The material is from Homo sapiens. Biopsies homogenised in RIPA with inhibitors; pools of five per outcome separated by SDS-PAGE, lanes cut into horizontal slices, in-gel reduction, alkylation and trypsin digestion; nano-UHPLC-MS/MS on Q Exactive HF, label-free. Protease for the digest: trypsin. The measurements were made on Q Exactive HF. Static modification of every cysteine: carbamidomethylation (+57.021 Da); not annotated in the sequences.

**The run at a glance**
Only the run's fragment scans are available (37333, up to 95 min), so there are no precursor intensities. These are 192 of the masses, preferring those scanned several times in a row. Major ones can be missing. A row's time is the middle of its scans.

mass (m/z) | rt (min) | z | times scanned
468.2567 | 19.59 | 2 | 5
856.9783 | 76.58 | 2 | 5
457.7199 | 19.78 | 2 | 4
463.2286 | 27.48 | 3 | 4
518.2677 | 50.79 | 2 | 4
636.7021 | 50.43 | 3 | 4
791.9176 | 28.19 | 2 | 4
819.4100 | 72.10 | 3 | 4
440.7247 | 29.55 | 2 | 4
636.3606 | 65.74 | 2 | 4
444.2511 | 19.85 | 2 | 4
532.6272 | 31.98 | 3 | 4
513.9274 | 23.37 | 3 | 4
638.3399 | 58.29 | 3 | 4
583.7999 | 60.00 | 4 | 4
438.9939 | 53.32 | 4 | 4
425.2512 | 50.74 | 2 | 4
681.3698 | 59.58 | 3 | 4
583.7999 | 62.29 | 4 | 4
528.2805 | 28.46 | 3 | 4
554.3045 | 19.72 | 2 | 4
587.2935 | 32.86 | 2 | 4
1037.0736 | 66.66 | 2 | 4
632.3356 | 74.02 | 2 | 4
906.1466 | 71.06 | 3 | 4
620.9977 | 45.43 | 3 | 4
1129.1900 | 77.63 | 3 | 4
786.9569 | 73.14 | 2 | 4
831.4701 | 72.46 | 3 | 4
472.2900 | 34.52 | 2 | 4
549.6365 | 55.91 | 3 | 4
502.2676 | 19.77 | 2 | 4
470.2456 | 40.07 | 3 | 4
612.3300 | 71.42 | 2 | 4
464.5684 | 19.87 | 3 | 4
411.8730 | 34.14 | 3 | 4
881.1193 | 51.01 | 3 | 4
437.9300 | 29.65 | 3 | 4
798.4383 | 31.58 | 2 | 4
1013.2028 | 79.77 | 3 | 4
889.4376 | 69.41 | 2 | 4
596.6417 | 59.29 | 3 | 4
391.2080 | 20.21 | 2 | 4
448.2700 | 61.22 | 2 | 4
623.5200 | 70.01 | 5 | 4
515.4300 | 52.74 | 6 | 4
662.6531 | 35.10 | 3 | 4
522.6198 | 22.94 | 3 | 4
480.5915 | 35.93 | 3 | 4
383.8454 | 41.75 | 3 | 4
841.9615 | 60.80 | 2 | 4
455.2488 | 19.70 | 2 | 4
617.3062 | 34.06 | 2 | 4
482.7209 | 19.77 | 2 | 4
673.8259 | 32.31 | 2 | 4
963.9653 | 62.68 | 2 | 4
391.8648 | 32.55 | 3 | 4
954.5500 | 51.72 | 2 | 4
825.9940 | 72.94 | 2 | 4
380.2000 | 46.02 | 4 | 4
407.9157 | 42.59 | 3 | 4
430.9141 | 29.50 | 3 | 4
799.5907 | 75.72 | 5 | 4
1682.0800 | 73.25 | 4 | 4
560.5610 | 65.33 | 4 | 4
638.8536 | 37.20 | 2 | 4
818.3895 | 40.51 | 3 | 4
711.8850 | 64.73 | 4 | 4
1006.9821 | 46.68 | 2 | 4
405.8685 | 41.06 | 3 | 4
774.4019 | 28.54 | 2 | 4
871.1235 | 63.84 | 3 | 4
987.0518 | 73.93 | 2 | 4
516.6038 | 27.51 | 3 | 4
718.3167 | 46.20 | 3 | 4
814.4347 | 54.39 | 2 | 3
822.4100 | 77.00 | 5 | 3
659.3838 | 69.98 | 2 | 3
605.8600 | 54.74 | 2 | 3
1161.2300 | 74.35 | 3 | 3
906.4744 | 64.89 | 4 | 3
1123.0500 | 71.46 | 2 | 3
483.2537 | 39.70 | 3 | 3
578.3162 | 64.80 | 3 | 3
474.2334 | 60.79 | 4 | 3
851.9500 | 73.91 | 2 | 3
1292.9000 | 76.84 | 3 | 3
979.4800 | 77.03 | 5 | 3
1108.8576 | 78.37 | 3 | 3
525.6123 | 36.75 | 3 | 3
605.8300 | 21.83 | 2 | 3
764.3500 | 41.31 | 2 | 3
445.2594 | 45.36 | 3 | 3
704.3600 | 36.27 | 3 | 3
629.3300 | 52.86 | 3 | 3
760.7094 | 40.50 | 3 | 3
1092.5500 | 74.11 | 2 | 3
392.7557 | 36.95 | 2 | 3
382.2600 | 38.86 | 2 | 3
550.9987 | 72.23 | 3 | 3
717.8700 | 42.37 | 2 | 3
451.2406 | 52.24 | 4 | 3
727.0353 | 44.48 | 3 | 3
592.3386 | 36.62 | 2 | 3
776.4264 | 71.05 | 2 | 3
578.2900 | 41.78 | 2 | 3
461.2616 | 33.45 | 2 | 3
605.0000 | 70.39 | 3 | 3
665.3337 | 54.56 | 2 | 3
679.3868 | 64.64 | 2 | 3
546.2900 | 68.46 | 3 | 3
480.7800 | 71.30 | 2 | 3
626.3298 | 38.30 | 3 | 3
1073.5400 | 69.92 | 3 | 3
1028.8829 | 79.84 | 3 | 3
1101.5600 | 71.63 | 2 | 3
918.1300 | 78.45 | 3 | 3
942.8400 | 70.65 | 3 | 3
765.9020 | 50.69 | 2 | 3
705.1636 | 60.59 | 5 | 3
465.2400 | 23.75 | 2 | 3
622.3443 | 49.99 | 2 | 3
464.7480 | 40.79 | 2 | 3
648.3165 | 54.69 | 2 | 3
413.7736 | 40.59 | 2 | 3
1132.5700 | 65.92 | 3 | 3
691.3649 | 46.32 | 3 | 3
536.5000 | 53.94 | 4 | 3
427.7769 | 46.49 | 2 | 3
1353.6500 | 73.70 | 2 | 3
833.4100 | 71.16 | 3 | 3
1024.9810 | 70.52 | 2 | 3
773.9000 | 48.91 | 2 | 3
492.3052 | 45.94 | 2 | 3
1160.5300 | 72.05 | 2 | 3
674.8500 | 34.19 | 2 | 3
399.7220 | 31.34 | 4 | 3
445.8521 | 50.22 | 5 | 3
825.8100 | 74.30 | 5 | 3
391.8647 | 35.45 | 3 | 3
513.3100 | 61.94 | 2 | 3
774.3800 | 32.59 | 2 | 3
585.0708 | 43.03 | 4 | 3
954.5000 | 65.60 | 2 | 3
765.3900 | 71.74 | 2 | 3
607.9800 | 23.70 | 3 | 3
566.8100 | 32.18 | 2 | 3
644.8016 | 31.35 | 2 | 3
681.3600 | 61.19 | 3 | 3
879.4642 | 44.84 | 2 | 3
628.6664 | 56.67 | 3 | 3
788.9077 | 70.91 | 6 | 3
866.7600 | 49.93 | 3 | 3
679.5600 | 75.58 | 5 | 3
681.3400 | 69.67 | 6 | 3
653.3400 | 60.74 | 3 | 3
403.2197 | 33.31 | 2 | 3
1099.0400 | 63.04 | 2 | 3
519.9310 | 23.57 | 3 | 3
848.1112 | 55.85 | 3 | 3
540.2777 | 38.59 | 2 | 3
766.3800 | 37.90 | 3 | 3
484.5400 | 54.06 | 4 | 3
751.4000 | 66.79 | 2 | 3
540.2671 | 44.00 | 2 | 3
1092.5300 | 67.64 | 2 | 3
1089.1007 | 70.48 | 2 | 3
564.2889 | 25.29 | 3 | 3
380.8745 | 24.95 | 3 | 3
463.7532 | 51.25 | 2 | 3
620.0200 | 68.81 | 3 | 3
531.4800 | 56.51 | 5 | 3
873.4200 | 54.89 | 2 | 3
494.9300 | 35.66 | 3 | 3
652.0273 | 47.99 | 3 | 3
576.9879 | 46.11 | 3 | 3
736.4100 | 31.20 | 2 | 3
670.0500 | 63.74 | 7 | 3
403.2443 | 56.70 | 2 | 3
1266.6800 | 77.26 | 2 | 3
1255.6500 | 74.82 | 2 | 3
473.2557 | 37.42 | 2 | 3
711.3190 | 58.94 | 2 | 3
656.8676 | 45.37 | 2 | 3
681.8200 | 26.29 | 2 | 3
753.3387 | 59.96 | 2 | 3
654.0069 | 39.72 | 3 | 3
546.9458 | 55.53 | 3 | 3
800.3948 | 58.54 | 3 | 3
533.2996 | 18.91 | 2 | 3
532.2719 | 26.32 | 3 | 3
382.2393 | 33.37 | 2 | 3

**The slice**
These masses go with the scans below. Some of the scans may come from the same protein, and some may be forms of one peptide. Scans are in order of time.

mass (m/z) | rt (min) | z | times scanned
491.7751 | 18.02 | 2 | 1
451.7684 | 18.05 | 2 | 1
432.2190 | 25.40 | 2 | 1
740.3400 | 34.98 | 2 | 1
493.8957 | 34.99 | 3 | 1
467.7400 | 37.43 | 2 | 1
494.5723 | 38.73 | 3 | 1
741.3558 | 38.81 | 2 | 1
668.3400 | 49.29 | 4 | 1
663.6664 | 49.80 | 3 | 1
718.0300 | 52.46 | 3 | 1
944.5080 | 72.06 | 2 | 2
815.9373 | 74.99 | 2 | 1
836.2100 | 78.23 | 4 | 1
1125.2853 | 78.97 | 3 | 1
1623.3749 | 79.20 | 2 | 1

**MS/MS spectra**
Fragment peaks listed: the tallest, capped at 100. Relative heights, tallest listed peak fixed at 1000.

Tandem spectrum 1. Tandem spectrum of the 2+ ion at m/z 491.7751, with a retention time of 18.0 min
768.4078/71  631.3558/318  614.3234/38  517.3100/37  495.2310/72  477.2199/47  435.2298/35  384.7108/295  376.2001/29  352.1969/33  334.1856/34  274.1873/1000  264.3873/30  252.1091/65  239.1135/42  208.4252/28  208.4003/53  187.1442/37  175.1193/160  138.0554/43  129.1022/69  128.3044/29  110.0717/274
Explained peaks: Imm-H at 110.0717; y1 at 175.1193; a2 at 187.1442; int TH at 239.1135; int HN at 252.1091; y2 at 274.1873; b3-18 at 334.1856; b3 at 352.1969; y6-17^2+ at 376.2001; y6^2+ at 384.7108; y7^2+ at 435.2298; int HNKD at 495.2310; y4 at 517.3100; y5-17 at 614.3234; y5 at 631.3558; y6 at 768.4078
Top candidate: LTHNKDVR
Confidence: 99%
Source protein: Acidic fibroblast growth factor intracellular-binding protein (FIBP, O43427)

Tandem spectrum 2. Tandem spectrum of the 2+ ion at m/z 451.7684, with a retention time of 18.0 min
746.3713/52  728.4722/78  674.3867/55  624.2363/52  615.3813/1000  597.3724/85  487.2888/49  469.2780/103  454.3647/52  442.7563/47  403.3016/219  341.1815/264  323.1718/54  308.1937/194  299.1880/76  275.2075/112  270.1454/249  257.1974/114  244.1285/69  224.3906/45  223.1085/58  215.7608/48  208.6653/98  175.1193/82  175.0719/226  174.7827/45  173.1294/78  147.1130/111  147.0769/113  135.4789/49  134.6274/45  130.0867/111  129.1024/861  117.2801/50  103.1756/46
Explained peaks: nothing assigned
Top candidate: no confident match

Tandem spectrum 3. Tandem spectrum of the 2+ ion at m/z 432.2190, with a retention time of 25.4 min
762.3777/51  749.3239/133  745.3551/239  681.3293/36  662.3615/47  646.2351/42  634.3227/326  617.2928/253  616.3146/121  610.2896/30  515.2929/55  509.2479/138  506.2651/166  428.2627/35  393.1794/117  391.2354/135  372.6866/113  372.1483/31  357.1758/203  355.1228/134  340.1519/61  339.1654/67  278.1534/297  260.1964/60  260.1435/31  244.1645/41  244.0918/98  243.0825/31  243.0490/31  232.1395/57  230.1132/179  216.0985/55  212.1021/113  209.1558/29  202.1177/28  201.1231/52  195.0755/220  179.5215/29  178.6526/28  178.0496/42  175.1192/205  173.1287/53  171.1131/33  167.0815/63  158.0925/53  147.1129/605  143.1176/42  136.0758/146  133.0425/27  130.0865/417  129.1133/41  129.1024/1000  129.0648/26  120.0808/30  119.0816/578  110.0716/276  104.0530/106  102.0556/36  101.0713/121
Explained peaks: Imm-Q at 101.0713; Imm-M at 104.0530; y1-18 at 129.1024; y1-17 at 130.0865; y1 at 147.1129; a2 at 202.1177; b2-18 at 212.1021; int QD-28 at 216.0985; b2 at 230.1132; int QD at 244.0918; y2-18 at 260.1435; y2 at 278.1534; int QDL at 357.1758; int QQD at 372.1483; y6-18^2+ at 372.6866; y3 at 391.2354; y4 at 506.2651; y5-18 at 616.3146; y5-17 at 617.2928; y5 at 634.3227; y6-17 at 745.3551; y6 at 762.3777
Top candidate: TQQDLMK
Confidence: 99%
Source protein: Annexin A9 (ANXA9, O76027)

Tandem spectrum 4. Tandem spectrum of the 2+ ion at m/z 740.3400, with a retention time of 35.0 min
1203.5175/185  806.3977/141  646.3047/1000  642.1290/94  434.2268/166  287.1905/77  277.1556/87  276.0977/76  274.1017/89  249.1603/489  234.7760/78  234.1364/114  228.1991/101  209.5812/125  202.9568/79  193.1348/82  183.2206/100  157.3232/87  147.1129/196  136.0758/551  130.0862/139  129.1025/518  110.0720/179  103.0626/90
Explained peaks: Imm-H at 110.0720; y1-18 at 129.1025; y1-17 at 130.0862; Imm-Y at 136.0758; y1 at 147.1129; a2 at 249.1603; int DSA at 274.1017; b2 at 277.1556; y4 at 434.2268; y6 at 646.3047; y11 at 1203.5175
Top candidate: LYDSAFHPDTGEK
Confidence: 70%
Alternative assignments: IYDSAFHPDTGEK (20%)
Source protein: Sideroflexin-2 (SFXN2, Q96NB2) (or a close relative)

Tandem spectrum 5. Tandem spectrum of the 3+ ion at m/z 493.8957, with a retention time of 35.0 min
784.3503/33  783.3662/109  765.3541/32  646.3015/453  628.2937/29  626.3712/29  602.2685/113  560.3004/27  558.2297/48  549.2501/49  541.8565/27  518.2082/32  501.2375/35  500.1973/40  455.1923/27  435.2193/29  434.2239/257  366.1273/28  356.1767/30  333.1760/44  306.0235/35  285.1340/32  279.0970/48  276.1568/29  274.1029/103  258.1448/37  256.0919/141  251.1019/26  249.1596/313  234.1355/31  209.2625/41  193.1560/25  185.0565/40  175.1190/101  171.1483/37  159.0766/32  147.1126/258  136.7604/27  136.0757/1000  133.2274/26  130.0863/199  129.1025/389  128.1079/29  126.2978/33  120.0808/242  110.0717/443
Explained peaks: Imm-H at 110.0717; Imm-F at 120.0808; y1-18 at 129.1025; y1-17 at 130.0863; Imm-Y at 136.0757; y1 at 147.1126; int SA at 159.0766; a2 at 249.1596; int YD-28 at 251.1019; int DSA-18 at 256.0919; y2-18 at 258.1448; int DSA at 274.1029; y2 at 276.1568; int YD at 279.0970; int FH at 285.1340; y3 at 333.1760; int YDS at 366.1273; y4 at 434.2239; int PDTGE at 500.1973; y9^2+ at 501.2375; y5 at 549.2501; y11^2+ at 602.2685; y6-18 at 628.2937; y6 at 646.3015; y7-18 at 765.3541; y7 at 783.3662
Top candidate: LYDSAFHPDTGEK
Confidence: 75%
Alternative assignments: IYDSAFHPDTGEK (20%)
Source protein: Sideroflexin-2 (SFXN2, Q96NB2) (or a close relative)

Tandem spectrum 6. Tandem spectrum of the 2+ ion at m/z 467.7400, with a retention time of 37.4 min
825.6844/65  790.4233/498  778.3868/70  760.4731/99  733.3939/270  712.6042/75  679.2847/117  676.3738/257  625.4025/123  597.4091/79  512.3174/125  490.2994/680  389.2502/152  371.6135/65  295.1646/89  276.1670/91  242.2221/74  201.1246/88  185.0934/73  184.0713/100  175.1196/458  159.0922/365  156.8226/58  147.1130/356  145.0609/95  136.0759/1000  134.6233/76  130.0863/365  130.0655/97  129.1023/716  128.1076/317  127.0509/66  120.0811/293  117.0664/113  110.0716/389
Explained peaks: a2 at 117.0664; b2-18 at 127.0509; b2 at 145.0609; Imm-W at 159.0922; y1 at 175.1196; b3-18 at 184.0713; y2 at 276.1670; y3 at 389.2502; y4 at 490.2994; y5 at 676.3738; y6 at 733.3939; y7 at 790.4233
Top candidate: GSGGWTLTR
Confidence: 99%
Source protein: D-aspartate oxidase (DDO, Q99489)

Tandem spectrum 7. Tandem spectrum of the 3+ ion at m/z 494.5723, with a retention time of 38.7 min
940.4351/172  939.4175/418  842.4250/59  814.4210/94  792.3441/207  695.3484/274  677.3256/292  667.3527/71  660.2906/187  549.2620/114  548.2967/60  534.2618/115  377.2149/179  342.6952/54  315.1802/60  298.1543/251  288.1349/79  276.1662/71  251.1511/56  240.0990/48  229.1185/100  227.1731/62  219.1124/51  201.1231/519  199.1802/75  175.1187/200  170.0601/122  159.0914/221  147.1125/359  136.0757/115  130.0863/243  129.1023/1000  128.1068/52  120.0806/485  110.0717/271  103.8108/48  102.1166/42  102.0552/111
Explained peaks: Imm-E at 102.0552; Imm-F at 120.0806; Imm-W at 159.0914; y1 at 175.1187; a2 at 201.1231; b2 at 229.1185; y2 at 276.1662; int WK at 315.1802; y3 at 377.2149; y9^2+ at 534.2618; y5 at 549.2620; y6-17 at 660.2906; y6 at 677.3256; y7 at 792.3441; y8 at 939.4175
Top candidate: VEWKFDQGDTTR
Confidence: 99%
Source protein: Junctional adhesion molecule A (F11R, Q9Y624)

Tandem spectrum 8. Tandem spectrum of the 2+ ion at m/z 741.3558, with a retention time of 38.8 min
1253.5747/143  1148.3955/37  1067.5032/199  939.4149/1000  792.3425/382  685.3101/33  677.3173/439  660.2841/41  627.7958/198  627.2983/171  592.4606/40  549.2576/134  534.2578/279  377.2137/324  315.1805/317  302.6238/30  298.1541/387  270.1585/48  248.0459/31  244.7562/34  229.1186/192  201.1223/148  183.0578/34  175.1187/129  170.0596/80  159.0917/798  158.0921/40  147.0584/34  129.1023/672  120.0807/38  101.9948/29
Same neutral mass as scan 7, in a different charge state and at about the same time. The peaks in common include scan 7's b2, y1, y3, y5, y6, y7, y8 and y9^2+.
Explained peaks: Imm-F at 120.0807; y1-17 at 158.0921; Imm-W at 159.0917; y1 at 175.1187; a2 at 201.1223; b2 at 229.1186; int WK at 315.1805; y3 at 377.2137; y9^2+ at 534.2578; y5 at 549.2576; y10^2+ at 627.2983; y10^2+ iso1 at 627.7958; y6-17 at 660.2841; y6 at 677.3173; y7 at 792.3425; y8 at 939.4149; y9 at 1067.5032; y10 at 1253.5747
Top candidate: VEWKFDQGDTTR
Confidence: 99%
Source protein: Junctional adhesion molecule A (F11R, Q9Y624)

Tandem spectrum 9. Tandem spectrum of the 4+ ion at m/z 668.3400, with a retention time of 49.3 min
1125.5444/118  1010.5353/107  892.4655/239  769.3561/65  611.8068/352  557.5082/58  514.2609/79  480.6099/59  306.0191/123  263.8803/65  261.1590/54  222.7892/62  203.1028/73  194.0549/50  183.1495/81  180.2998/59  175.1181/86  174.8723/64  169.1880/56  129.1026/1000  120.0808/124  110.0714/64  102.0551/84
Explained peaks: nothing assigned
Top candidate: unidentified

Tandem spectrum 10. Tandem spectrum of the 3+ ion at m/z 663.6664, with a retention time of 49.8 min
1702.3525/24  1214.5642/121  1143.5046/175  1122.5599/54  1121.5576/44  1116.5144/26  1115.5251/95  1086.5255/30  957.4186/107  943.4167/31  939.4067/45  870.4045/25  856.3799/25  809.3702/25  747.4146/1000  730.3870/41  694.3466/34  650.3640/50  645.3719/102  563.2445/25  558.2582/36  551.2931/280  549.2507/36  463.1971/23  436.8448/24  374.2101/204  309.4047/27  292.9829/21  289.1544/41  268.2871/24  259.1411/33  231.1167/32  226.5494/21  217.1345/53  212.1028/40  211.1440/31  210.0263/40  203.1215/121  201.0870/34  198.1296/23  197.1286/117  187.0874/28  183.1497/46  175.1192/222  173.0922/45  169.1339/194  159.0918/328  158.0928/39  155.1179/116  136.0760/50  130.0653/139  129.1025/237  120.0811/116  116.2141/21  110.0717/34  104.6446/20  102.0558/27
Explained peaks: Imm-E at 102.0558; Imm-F at 120.0811; y1-17 at 158.0928; Imm-W at 159.0918; int VP-28 at 169.1339; a2 at 173.0922; y1 at 175.1192; int VP at 197.1286; int VP iso1 at 198.1296; b2 at 201.0870; y6^2+ at 374.2101; y4 at 551.2931; y5 at 650.3640; y6-17 at 730.3870; y6 at 747.4146; b8 at 856.3799; b9 at 957.4186; b10 at 1143.5046
Top candidate: AEGPSREETWVPVFTQR
Confidence: 99%
Source protein: Annexin A9 (ANXA9, O76027)

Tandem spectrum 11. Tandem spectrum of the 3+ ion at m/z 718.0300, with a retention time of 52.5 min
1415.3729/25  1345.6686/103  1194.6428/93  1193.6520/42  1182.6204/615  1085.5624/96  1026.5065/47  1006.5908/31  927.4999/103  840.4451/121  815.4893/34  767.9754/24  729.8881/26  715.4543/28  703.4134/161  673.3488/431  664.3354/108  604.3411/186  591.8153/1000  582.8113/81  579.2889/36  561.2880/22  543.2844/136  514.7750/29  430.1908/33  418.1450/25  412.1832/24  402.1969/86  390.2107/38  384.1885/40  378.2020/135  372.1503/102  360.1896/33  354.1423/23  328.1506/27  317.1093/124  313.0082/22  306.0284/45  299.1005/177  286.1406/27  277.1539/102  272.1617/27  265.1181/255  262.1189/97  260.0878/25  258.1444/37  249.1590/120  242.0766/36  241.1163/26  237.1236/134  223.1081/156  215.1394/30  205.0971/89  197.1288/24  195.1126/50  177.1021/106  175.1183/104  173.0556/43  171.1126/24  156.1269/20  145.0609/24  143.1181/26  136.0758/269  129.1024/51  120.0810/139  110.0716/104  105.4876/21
Explained peaks: Imm-H at 110.0716; Imm-Y at 136.0758; int GL-28 at 143.1181; a2 at 145.0609; int GL at 171.1126; b2 at 173.0556; y1 at 175.1183; int LT-18 at 197.1288; int LT at 215.1394; int TY-28 at 237.1236; b3-18 at 242.0766; int YI-28 at 249.1590; int SGL at 258.1444; b3 at 260.0878; int TY at 265.1181; int GLT at 272.1617; int YI at 277.1539; b4-18 at 299.1005; b4 at 317.1093; int LTY-18 at 360.1896; int LTY at 378.2020; y4 at 390.2107; a5 at 402.1969; b5-18 at 412.1832; b5 at 430.1908; y10^2+ at 514.7750; y11^2+ at 543.2844; int PGTSHV at 579.2889; y12-18^2+ at 582.8113; y12^2+ at 591.8153; y6 at 604.3411; y13-18^2+ at 664.3354; y13^2+ at 673.3488; y7 at 703.4134; y14^2+ at 729.8881; y9 at 927.4999; y11 at 1085.5624; y12 at 1182.6204; y13 at 1345.6686
Top candidate: DGSGLTYIYPGTSHVTLGGTR
Confidence: 99%
Source protein: D-aspartate oxidase (DDO, Q99489)

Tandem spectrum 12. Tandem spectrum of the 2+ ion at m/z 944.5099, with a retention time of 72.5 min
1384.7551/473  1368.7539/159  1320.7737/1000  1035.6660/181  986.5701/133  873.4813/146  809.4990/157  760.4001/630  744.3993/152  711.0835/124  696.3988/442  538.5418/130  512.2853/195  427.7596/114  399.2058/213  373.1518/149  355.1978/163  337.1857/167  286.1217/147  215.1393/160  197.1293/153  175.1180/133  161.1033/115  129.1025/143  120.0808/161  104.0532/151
Explained peaks: Imm-M at 104.0532; y1 at 175.1180; b2-18 at 197.1293; b2 at 215.1393; int PGM at 286.1217; int PGMI at 399.2058; int PGMIL at 512.2853; y6-64 at 696.3988; y6 at 760.4001; y7 at 873.4813; y8 at 986.5701; y12-64 at 1320.7737; y12 at 1384.7551
Top candidate: ITMSAPGMILLPVIM[Oxidation]ER
Confidence: 90%
Source protein: Sideroflexin-2 (SFXN2, Q96NB2)

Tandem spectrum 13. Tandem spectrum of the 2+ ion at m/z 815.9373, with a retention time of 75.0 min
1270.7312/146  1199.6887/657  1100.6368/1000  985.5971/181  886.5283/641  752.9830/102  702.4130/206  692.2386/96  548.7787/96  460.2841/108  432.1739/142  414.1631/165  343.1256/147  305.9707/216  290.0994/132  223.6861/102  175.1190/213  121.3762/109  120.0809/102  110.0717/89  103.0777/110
Explained peaks: y1 at 175.1190; int SDS at 290.0994; b4-18 at 343.1256; b5-18 at 414.1631; b5 at 432.1739; y4 at 460.2841; y6 at 702.4130; y8 at 886.5283; y9 at 985.5971; y10 at 1100.6368; y11 at 1199.6887; y12 at 1270.7312
Top candidate: ASDSAVDVAIEILATR
Confidence: 99%
Source protein: Annexin A9 (ANXA9, O76027)

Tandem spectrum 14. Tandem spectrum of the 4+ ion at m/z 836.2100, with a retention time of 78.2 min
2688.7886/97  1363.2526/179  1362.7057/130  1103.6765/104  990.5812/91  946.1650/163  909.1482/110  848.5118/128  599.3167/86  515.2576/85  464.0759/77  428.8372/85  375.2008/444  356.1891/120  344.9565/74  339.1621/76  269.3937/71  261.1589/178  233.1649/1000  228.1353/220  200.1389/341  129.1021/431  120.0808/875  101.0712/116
Explained peaks: nothing assigned
Top candidate: unassigned

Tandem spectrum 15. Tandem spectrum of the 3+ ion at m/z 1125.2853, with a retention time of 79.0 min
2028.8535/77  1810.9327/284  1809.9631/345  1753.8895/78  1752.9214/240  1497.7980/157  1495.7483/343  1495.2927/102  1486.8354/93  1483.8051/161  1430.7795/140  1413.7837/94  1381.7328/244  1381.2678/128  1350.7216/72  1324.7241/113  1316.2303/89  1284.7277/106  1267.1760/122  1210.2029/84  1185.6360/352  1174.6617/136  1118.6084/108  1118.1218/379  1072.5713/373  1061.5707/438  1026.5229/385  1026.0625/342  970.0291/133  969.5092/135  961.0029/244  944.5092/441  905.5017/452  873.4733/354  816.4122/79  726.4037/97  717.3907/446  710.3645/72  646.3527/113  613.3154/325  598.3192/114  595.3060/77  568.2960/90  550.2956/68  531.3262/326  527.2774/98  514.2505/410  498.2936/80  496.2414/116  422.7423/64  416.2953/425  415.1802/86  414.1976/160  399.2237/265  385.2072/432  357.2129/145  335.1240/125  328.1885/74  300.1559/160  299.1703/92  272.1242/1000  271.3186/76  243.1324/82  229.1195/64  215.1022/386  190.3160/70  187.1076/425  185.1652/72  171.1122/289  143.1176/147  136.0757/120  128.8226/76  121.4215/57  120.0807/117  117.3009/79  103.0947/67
Explained peaks: int GL-28 at 143.1176; int GL at 171.1122; a2 at 187.1076; b2 at 215.1022; int EV at 229.1195; int LE at 243.1324; b3 at 272.1242; int NAL at 299.1703; int GLE at 300.1559; int VLD at 328.1885; a4 at 357.2129; b4 at 385.2072; int VGLE at 399.2237; int LDNA at 414.1976; int ADDL at 415.1802; y3 at 416.2953; b5-18 at 496.2414; b5 at 514.2505; y4 at 531.3262; b6-18 at 595.3060; b6 at 613.3154; y5 at 646.3527; y6 at 717.3907; b7 at 726.4037; y8 at 873.4733; y18^2+ at 905.5017; y9 at 944.5092; y19-17^2+ at 961.0029; y19^2+ at 969.5092; y20^2+ at 1026.0625; b10 at 1026.5229; y21^2+ at 1061.5707; y10 at 1072.5713; y22^2+ at 1118.1218; y23^2+ at 1174.6617; y11 at 1185.6360; y24^2+ at 1210.2029; y12 at 1284.7277; y26-17^2+ at 1316.2303; y26^2+ at 1324.7241; y27^2+ at 1381.2678; y28^2+ at 1430.7795; y14 at 1483.8051; y29-17^2+ at 1486.8354; y29^2+ at 1495.2927; y18 at 1809.9631
Top candidate: DVGLEVLDNALLALQGPTAAQVLQAGVADDLRK
Confidence: 99%
Source protein: Aminomethyltransferase, mitochondrial (AMT, P48728)

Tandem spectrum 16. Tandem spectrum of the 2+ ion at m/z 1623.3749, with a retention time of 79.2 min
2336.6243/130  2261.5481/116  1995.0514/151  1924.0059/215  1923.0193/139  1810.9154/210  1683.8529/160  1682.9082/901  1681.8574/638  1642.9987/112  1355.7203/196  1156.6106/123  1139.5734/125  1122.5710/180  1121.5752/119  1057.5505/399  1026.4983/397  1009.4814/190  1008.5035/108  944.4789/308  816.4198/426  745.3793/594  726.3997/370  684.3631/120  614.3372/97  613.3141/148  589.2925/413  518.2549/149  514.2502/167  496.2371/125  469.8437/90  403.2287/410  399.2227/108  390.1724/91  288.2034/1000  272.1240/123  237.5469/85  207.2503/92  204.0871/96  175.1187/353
Compared with scan 15, this peptide measures about 128.10 Da lighter. Shared peaks include scan 15's b3, b5, b6 and b7. Moved by the same mass: scan 15's y3 to 288.2034 (y2 here), y4 to 403.2287 (y3 here), y5 to 518.2549 (y4 here), y6 to 589.2925 (y5 here), y8 to 745.3793 (y7 here).
Explained peaks: y1 at 175.1187; b3 at 272.1240; y2 at 288.2034; int VGLE at 399.2227; y3 at 403.2287; b5-18 at 496.2371; b5 at 514.2502; y4 at 518.2549; y5 at 589.2925; b6 at 613.3141; b7 at 726.3997; y7 at 745.3793; y8 at 816.4198; y9 at 944.4789; b10-18 at 1008.5035; b10-17 at 1009.4814; b10 at 1026.4983; y10 at 1057.5505; b11-18 at 1121.5752; b11-17 at 1122.5710; b11 at 1139.5734; y11 at 1156.6106; y13 at 1355.7203; y17 at 1681.8574; y19 at 1923.0193
Top candidate: DVGLEVLDNALLALQGPTAAQVLQAGVADDLR
Confidence: 99%
Source protein: Aminomethyltransferase, mitochondrial (AMT, P48728)

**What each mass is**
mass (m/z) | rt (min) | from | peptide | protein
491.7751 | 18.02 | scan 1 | LTHNKDVR | FIBP
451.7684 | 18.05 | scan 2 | unknown | -
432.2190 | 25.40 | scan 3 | TQQDLMK | ANXA9
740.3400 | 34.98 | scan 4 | LYDSAFHPDTGEK (I or L uncertain) | SFXN2 (or a close relative)
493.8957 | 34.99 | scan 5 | LYDSAFHPDTGEK (I or L uncertain) | SFXN2 (or a close relative)
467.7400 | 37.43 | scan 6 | GSGGWTLTR | DDO
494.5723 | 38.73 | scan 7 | VEWKFDQGDTTR | F11R
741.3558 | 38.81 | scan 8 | VEWKFDQGDTTR | F11R
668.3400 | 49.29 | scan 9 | unknown | -
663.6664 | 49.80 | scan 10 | AEGPSREETWVPVFTQR | ANXA9
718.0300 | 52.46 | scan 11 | DGSGLTYIYPGTSHVTLGGTR | DDO
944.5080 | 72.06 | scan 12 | ITMSAPGMILLPVIM[Oxidation]ER | SFXN2
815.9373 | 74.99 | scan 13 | ASDSAVDVAIEILATR | ANXA9
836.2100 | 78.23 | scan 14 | unknown | -
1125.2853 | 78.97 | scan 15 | DVGLEVLDNALLALQGPTAAQVLQAGVADDLRK | AMT
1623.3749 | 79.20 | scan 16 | DVGLEVLDNALLALQGPTAAQVLQAGVADDLR | AMT

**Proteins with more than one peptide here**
- Scans 3, 10 and 13: 3 peptides of Annexin A9 (ANXA9, O76027). These scans cover residues 87-93, 128-143 and 209-225 of its 345 residues.
- Scans 4, 5 and 12: 2 peptides of Sideroflexin-2 (SFXN2, Q96NB2). These scans cover residues 73-85 and 233-249 of its 322 residues. 1 of the peptides could also come from a close relative.
- Scans 6 and 11: 2 peptides of D-aspartate oxidase (DDO, Q99489). These scans cover residues 156-164 and 217-237 of its 341 residues.
- Scans 15 and 16: 2 peptides of Aminomethyltransferase, mitochondrial (AMT, P48728). These scans cover residues 169-201 of its 403 residues.